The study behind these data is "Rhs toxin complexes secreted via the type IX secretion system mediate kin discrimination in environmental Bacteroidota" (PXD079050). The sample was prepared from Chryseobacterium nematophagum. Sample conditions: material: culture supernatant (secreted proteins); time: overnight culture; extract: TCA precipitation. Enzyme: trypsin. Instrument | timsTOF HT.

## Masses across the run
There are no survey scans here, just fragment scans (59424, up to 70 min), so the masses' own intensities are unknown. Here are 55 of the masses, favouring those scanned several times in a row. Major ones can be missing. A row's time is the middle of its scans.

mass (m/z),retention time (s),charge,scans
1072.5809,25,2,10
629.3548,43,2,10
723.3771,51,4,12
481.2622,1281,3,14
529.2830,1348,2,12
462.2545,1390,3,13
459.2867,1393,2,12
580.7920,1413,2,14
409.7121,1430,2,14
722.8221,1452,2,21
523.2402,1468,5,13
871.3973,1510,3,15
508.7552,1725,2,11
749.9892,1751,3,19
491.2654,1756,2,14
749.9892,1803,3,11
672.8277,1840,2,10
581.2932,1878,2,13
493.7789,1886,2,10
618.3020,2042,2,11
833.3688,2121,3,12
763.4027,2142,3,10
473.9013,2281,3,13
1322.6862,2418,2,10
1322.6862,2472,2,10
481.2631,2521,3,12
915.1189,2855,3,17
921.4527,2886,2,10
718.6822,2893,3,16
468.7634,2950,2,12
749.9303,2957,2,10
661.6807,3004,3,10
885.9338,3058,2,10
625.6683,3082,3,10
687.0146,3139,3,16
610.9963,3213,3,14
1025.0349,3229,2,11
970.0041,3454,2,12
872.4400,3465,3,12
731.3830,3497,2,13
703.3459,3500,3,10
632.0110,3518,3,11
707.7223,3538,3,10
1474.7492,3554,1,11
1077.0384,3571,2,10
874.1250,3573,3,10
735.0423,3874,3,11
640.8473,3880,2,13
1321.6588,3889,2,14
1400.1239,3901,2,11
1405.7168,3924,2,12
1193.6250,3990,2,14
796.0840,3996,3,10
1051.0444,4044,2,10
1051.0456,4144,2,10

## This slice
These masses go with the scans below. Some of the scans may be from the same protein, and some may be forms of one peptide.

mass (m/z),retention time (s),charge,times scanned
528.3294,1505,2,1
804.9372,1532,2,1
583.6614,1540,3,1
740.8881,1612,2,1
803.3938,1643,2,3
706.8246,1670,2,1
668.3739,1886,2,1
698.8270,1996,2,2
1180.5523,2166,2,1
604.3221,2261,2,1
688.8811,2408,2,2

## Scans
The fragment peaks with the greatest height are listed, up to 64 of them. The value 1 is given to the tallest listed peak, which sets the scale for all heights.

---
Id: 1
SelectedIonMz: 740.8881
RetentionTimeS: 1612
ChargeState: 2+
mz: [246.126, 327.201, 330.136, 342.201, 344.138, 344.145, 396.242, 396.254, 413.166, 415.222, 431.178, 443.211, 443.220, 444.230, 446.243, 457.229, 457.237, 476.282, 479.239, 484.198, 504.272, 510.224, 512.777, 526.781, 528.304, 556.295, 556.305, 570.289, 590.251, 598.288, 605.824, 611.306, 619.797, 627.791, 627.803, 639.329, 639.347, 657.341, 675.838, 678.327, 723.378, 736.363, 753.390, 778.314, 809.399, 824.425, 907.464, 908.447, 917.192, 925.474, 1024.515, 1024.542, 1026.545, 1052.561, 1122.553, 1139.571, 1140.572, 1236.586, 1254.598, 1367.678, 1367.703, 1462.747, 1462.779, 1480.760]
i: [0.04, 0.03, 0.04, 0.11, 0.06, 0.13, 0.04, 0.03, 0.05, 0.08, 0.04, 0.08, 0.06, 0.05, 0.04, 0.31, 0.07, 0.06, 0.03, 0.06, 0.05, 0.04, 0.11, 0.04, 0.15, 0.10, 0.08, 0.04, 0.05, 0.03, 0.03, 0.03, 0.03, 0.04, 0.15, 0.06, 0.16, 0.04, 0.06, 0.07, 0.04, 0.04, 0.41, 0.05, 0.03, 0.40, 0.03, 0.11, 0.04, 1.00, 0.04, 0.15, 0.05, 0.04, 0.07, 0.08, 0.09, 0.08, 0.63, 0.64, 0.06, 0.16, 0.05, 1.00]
Hits:
  ILDDVTANYNSKK	0.99
From: Outer membrane lipoprotein carrier protein LolA (D1631_10595, A0A3M7LB71)
Assignments: y4+ 476.282, y5+ 639.347, y6+ 753.390, y7+ 824.425, y8+ 925.474, y9+ 1024.542, y9++ 512.777, y10+ 1139.571, y10++ 570.289, y11+ 1254.598, y11++ 627.803, y12+ 1367.678, b3+ 342.201, b4+ 457.229, b5+ 556.295, b6+ 657.341, y6-NH3+ 736.363, y8-H2O+ 907.464, y8-NH3+ 908.447, y10-NH3+ 1122.553, y11-H2O+ 1236.586, y12-NH3++ 675.838, b6-H2O+ 639.329, a5+ 528.304, precursor+ 1480.760, internal LDD 344.145, internal DDVT 431.178, internal LDDV 443.211, y10+ M+1 1140.572

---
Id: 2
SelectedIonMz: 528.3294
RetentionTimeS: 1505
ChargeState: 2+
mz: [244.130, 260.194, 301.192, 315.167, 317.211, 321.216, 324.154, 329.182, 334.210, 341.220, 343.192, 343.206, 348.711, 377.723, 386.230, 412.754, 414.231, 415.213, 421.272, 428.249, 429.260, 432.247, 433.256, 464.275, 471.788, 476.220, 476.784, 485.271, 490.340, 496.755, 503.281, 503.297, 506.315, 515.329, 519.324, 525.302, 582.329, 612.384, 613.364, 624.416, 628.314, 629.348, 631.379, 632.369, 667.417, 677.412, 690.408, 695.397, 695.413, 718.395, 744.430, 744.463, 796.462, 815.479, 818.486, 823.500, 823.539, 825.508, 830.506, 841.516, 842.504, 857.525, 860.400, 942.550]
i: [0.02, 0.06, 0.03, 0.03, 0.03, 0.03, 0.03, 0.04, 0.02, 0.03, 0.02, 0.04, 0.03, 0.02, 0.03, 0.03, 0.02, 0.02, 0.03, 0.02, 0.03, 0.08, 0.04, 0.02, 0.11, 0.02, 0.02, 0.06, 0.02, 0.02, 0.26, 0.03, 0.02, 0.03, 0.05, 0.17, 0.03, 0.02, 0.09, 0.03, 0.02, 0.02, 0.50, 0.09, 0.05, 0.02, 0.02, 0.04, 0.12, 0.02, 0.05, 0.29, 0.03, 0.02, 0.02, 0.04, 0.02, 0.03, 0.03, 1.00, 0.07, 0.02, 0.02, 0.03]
Hits:
  LTPIKAN[Deamidated]GIK	0.90
From: Outer membrane lipoprotein carrier protein LolA (D1631_10595, A0A3M7LB71)
Assignments: y2+ 260.194, y4+ 432.247, y5+ 503.281, y6+ 631.379, y7+ 744.463, y8+ 841.516, y9+ 942.550, y9++ 471.788, b6+ 624.416, b8+ 796.462, y4-NH3+ 415.213, y8-NH3++ 412.754, precursor-H2O++ 519.324, internal KAN[Deamidated] 315.167, internal IKAN[Deamidated] 428.249, internal PIKAN[Deamidated] 525.302, internal PIKAN[Deamidated]G 582.329

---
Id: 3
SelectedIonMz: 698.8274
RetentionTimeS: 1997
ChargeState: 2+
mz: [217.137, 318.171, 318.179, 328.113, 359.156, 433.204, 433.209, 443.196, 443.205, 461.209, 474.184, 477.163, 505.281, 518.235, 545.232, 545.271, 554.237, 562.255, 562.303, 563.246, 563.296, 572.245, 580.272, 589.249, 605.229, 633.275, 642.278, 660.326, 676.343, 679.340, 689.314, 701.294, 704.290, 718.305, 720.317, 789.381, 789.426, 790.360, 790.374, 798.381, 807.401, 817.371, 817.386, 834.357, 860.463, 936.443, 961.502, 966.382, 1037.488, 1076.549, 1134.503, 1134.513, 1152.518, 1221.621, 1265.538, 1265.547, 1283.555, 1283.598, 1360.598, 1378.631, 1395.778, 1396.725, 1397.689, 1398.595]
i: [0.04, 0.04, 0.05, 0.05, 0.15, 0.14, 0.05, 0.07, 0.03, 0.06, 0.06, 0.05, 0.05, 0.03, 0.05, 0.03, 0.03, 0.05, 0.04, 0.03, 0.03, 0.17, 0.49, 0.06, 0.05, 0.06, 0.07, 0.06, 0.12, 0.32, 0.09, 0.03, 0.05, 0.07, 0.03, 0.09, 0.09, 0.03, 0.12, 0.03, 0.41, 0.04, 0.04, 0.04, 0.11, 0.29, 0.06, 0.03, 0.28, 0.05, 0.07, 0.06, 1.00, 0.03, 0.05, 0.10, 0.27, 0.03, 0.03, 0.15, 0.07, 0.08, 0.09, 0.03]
Hits:
  IMDTEQVFDGNK	0.99
From: Outer membrane lipoprotein carrier protein LolA (D1631_10595, A0A3M7LB71)
Assignments: y3+ 318.179, y4+ 433.204, y5+ 580.272, y6+ 679.340, y7+ 807.401, y8+ 936.443, y9+ 1037.488, y10+ 1152.518, y11+ 1283.555, y11++ 642.278, b4+ 461.209, b6+ 718.305, b7+ 817.371, y5-H2O+ 562.255, y5-NH3+ 563.246, y7-H2O+ 789.381, y7-NH3+ 790.374, y10-H2O+ 1134.503, y11-H2O+ 1265.547, y11-H2O++ 633.275, b4-H2O+ 443.196, b5-H2O+ 572.245, a2+ 217.137, a4+ 433.209, internal TEQ 359.156, internal DTEQ 474.184, internal MDTE 477.163

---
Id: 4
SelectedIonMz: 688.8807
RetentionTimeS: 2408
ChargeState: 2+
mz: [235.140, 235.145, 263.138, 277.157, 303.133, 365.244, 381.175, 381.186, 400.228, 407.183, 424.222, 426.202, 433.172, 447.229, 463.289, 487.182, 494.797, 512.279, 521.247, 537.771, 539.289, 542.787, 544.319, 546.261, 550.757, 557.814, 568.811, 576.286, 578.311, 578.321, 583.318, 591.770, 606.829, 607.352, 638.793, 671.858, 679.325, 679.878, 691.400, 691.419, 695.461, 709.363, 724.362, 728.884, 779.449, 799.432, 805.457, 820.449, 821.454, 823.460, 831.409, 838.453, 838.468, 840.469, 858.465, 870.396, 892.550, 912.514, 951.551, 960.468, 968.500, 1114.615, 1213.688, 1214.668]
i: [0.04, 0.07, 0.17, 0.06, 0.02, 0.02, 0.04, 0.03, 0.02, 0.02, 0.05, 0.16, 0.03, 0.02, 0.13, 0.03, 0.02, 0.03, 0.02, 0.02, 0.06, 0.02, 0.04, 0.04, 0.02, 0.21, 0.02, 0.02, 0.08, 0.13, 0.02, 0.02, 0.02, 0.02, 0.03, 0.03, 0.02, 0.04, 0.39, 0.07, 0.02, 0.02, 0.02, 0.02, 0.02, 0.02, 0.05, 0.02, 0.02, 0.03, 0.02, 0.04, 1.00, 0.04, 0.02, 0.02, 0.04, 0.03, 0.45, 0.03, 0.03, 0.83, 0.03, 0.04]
Hits:
  YVYLFLDSTKK	0.99
From: Outer membrane lipoprotein carrier protein LolA (D1631_10595, A0A3M7LB71)
Assignments: y4+ 463.289, y5+ 578.311, y6+ 691.400, y7+ 838.468, y8+ 951.551, y9+ 1114.615, y9++ 557.814, y10+ 1213.688, y10++ 607.352, b2+ 263.138, b3+ 426.202, b4+ 539.289, b6+ 799.432, y7-H2O+ 820.449, y7-NH3+ 821.454, b10-H2O++ 606.829, a2+ 235.145, precursor-H2O++ 679.878, internal YL 277.157, internal YLF 424.222

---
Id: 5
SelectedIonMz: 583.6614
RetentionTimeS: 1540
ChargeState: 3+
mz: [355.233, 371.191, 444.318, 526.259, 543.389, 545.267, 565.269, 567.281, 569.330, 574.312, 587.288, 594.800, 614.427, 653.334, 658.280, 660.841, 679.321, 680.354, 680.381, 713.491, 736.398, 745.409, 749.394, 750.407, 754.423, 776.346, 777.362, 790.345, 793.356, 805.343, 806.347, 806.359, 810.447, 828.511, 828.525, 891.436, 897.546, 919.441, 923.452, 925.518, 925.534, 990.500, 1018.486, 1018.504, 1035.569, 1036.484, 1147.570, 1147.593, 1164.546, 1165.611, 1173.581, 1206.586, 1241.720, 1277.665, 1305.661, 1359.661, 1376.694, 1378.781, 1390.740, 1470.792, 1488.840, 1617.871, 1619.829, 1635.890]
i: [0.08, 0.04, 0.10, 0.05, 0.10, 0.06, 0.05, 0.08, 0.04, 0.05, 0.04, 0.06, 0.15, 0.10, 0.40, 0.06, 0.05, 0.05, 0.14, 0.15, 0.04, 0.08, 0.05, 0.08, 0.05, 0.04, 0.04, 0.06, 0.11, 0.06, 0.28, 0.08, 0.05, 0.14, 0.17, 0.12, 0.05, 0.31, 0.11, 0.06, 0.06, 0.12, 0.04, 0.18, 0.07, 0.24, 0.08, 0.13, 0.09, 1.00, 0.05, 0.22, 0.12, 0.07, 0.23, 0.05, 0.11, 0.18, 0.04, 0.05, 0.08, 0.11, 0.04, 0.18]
Hits:
  IEQHGNNKDVAVIAIK	0.99
From: Outer membrane lipoprotein carrier protein LolA (D1631_10595, A0A3M7LB71)
Assignments: y4+ 444.318, y5+ 543.389, y6+ 614.427, y7+ 713.491, y8+ 828.525, y12+ 1241.720, y13+ 1378.781, y15+ 1635.890, b3+ 371.191, b5+ 565.269, b6+ 679.321, b7+ 793.356, b9+ 1036.484, b11+ 1206.586, b12+ 1305.661, b12++ 653.334, y14-H2O+ 1488.840, y14-NH3++ 745.409, y15-H2O+ 1617.871, b7-NH3+ 776.346, b9-H2O+ 1018.486, b11-H2O++ 594.800, b14-H2O++ 736.398, a12+ 1277.665, internal AVIA 355.233

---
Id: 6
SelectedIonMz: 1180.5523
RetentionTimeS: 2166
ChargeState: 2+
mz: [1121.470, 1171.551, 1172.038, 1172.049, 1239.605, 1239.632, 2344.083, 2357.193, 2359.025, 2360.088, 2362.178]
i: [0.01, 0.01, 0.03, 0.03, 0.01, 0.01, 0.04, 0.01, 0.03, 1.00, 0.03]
Hits:
  EYKENQDVDPNMFVFDKNK	0.60
  another sequence or form	0.40
From: Outer membrane lipoprotein carrier protein LolA (D1631_10595, A0A3M7LB71), if the peptide is right
Assignments: y10+ 1239.632, b9+ 1121.470, precursor-H2O++ 1171.551, precursor-NH3++ 1172.038, precursor+ 2360.088, precursor-H2O++ M+1 1172.049

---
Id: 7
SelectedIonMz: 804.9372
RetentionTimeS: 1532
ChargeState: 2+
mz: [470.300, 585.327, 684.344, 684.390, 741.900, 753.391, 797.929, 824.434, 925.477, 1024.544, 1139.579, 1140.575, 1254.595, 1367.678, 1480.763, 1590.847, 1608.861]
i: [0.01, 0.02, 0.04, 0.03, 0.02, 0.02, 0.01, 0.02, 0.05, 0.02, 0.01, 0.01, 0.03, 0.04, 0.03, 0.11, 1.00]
Against scan 1, the neutral mass is about 128.10 Da heavier. Shared peaks include scan 1's y6+, y7+, y8+, y9+, y10+, y11+ and y12+. Moved by the same mass: that scan's b3+ to 470.300 (b4+ here), b4+ to 585.327 (b5+ here), b5+ to 684.390 (b6+ here).
Hits:
  KILDDVTANYNSKK	0.99
From: Outer membrane lipoprotein carrier protein LolA (D1631_10595, A0A3M7LB71)
Assignments: y6+ 753.391, y7+ 824.434, y8+ 925.477, y9+ 1024.544, y10+ 1139.579, y11+ 1254.595, y12+ 1367.678, y12++ 684.344, y13+ 1480.763, b4+ 470.300, b5+ 585.327, b6+ 684.390, precursor+ 1608.861, y10+ M+1 1140.575

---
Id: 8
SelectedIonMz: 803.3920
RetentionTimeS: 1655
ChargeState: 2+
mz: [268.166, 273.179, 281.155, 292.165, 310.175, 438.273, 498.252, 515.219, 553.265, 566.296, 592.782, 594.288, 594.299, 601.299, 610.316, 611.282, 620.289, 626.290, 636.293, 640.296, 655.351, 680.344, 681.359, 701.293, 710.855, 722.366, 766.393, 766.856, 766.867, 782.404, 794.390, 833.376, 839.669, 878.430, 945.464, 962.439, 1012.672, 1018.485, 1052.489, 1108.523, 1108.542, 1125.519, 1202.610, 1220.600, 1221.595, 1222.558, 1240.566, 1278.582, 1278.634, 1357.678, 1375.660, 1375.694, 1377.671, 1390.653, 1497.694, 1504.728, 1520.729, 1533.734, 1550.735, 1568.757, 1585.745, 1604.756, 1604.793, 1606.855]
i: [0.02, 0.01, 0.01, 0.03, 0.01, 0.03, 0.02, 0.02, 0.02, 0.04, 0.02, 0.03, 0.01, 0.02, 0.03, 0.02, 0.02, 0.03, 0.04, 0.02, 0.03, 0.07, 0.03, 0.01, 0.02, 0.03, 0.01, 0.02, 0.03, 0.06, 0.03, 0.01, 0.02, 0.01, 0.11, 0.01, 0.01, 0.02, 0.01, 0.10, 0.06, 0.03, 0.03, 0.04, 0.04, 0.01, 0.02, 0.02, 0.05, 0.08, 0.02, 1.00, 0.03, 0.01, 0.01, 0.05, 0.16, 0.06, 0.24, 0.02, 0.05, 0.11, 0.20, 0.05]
Hits:
  TEPGIYYTAGDKYK	0.99
From: Outer membrane lipoprotein carrier protein LolA (D1631_10595, A0A3M7LB71)
Assignments: y2+ 310.175, y3+ 438.273, y5+ 610.316, y6+ 681.359, y7+ 782.404, y8+ 945.464, y9+ 1108.523, y10+ 1221.595, y11+ 1278.634, y12+ 1375.694, y13+ 1504.728, b5+ 498.252, y2-H2O+ 292.165, y12-H2O+ 1357.678, b12-H2O+ 1278.582, b12-NH3++ 640.296, precursor-H2O++ 794.390, internal PGI 268.166, internal PGIYY 594.288

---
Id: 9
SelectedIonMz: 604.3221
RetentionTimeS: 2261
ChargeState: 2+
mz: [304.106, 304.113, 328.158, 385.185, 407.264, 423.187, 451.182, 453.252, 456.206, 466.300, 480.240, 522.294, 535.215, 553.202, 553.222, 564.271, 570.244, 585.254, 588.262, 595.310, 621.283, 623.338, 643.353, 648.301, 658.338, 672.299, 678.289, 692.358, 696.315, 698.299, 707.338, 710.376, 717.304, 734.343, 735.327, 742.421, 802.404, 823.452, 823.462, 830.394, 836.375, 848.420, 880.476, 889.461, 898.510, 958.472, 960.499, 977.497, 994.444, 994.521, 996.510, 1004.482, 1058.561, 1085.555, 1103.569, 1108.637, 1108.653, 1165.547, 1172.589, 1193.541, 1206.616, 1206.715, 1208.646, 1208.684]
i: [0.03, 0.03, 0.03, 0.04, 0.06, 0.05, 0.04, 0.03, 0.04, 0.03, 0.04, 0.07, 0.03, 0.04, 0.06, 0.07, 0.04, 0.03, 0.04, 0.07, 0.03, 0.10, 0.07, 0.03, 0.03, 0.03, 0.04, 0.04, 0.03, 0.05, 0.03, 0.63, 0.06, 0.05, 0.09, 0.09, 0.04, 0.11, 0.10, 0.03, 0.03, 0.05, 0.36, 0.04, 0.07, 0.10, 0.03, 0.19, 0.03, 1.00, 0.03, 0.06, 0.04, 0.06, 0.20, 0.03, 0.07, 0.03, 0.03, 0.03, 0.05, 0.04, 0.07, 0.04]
Hits:
  NVNGISTDFIK	0.99
From: Outer membrane lipoprotein carrier protein LolA (D1631_10595, A0A3M7LB71)
Assignments: y3+ 407.264, y4+ 522.294, y5+ 623.338, y6+ 710.376, y7+ 823.452, y8+ 880.476, y9+ 994.521, b3+ 328.158, b4+ 385.185, y6-H2O+ 692.358, y9-NH3+ 977.497, precursor-H2O++ 595.310, internal STD 304.113, internal STDF 451.182

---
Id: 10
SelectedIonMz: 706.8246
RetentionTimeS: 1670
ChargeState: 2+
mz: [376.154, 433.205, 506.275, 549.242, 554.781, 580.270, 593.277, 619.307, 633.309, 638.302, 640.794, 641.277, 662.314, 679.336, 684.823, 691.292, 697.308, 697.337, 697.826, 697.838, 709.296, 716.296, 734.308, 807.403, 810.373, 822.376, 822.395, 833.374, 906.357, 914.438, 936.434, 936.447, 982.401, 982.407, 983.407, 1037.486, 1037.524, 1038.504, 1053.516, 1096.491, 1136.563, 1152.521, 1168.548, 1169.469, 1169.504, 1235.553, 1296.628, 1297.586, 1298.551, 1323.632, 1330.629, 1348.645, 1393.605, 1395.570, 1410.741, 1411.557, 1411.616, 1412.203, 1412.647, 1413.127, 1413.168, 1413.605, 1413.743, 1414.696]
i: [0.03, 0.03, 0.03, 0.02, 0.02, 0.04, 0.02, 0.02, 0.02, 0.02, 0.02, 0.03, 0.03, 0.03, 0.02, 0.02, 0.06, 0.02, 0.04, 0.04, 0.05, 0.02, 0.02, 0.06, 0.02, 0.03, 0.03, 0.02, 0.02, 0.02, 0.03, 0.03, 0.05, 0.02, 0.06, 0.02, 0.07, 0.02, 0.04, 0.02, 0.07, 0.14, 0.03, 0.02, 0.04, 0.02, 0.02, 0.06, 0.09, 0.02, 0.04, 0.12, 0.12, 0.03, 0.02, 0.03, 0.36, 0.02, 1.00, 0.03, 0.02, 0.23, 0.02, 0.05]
Against scan 3, this peptide measures about 15.99 Da heavier. Shared peaks include scan 3's y4+, y5+, y6+, y7+, y8+, y9+ and y10+. Moved by the same mass: that scan's b6+ to 734.308, b7+ to 833.374.
Hits:
  IM[Oxidation]DTEQVFDGNK	0.90
From: Outer membrane lipoprotein carrier protein LolA (D1631_10595, A0A3M7LB71)
Assignments: y4+ 433.205, y5+ 580.270, y6+ 679.336, y7+ 807.403, y8+ 936.447, y9+ 1037.486, y10+ 1152.521, b3+ 376.154, b6+ 734.308, b7+ 833.374, y6-NH3+ 662.314, y11-CH4SO+ 1235.553, y11-H2O++ 641.277, b6-H2O+ 716.296, precursor-H2O++ 697.826, precursor+ 1412.647

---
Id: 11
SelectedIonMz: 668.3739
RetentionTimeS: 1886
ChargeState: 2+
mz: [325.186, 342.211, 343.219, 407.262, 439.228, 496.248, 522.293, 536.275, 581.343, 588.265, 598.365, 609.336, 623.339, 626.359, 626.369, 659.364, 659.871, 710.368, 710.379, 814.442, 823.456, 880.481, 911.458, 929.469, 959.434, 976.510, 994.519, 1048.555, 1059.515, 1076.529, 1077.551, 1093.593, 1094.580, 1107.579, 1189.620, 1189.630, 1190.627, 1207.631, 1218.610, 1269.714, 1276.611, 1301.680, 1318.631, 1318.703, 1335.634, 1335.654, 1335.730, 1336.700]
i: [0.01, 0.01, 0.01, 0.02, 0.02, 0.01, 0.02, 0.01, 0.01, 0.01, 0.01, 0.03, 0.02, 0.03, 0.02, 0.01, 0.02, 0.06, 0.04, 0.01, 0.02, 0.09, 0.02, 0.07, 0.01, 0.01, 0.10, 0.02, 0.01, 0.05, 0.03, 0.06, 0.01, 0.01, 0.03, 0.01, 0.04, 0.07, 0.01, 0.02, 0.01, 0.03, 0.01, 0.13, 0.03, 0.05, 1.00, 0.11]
Relative to scan 9, the neutral mass is about 128.10 Da heavier. Recurring here: scan 9's y3+, y4+, y5+, y6+, y7+, y8+ and y9+.
Hits:
  KNVNGISTDFIK	0.99
From: Outer membrane lipoprotein carrier protein LolA (D1631_10595, A0A3M7LB71)
Assignments: y3+ 407.262, y4+ 522.293, y5+ 623.339, y6+ 710.368, y7+ 823.456, y8+ 880.481, y9+ 994.519, y10+ 1093.593, y11+ 1207.631, b3+ 342.211, b6+ 626.359, b8+ 814.442, b9+ 929.469, b10+ 1076.529, b11+ 1189.620, y9-H2O+ 976.510, y11-NH3+ 1190.627, b3-NH3+ 325.186, b4-NH3+ 439.228, b5-NH3+ 496.248, b6-NH3+ 609.336, b9-H2O+ 911.458, b10-NH3+ 1059.515, a6+ 598.365, precursor-H2O++ 659.364, precursor+ 1335.730, precursor-H2O++ M+1 659.871

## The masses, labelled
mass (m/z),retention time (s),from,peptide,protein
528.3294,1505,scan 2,LTPIKAN[Deamidated]GIK,Outer membrane lipoprotein carrier protein LolA (A0A3M7LB71)
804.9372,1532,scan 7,KILDDVTANYNSKK,Outer membrane lipoprotein carrier protein LolA (A0A3M7LB71)
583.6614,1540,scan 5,IEQHGNNKDVAVIAIK,Outer membrane lipoprotein carrier protein LolA (A0A3M7LB71)
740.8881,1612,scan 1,ILDDVTANYNSKK,Outer membrane lipoprotein carrier protein LolA (A0A3M7LB71)
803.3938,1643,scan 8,TEPGIYYTAGDKYK,Outer membrane lipoprotein carrier protein LolA (A0A3M7LB71)
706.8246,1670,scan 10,IM[Oxidation]DTEQVFDGNK,Outer membrane lipoprotein carrier protein LolA (A0A3M7LB71)
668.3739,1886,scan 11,KNVNGISTDFIK,Outer membrane lipoprotein carrier protein LolA (A0A3M7LB71)
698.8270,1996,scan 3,IMDTEQVFDGNK,Outer membrane lipoprotein carrier protein LolA (A0A3M7LB71)
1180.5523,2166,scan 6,EYKENQDVDPNMFVFDKNK (uncertain),"Outer membrane lipoprotein carrier protein LolA (A0A3M7LB71), if the peptide is right"
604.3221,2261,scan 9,NVNGISTDFIK,Outer membrane lipoprotein carrier protein LolA (A0A3M7LB71)
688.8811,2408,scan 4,YVYLFLDSTKK,Outer membrane lipoprotein carrier protein LolA (A0A3M7LB71)

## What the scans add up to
- Scans 1, 2, 3, 4, 5, 7, 8, 9, 10 and 11: 9 peptides of Outer membrane lipoprotein carrier protein LolA (D1631_10595, A0A3M7LB71). These scans cover residues 32-45, 64-77, 80-91, 135-167 and 172-187 of its 215 residues. Scan 6 may belong here too.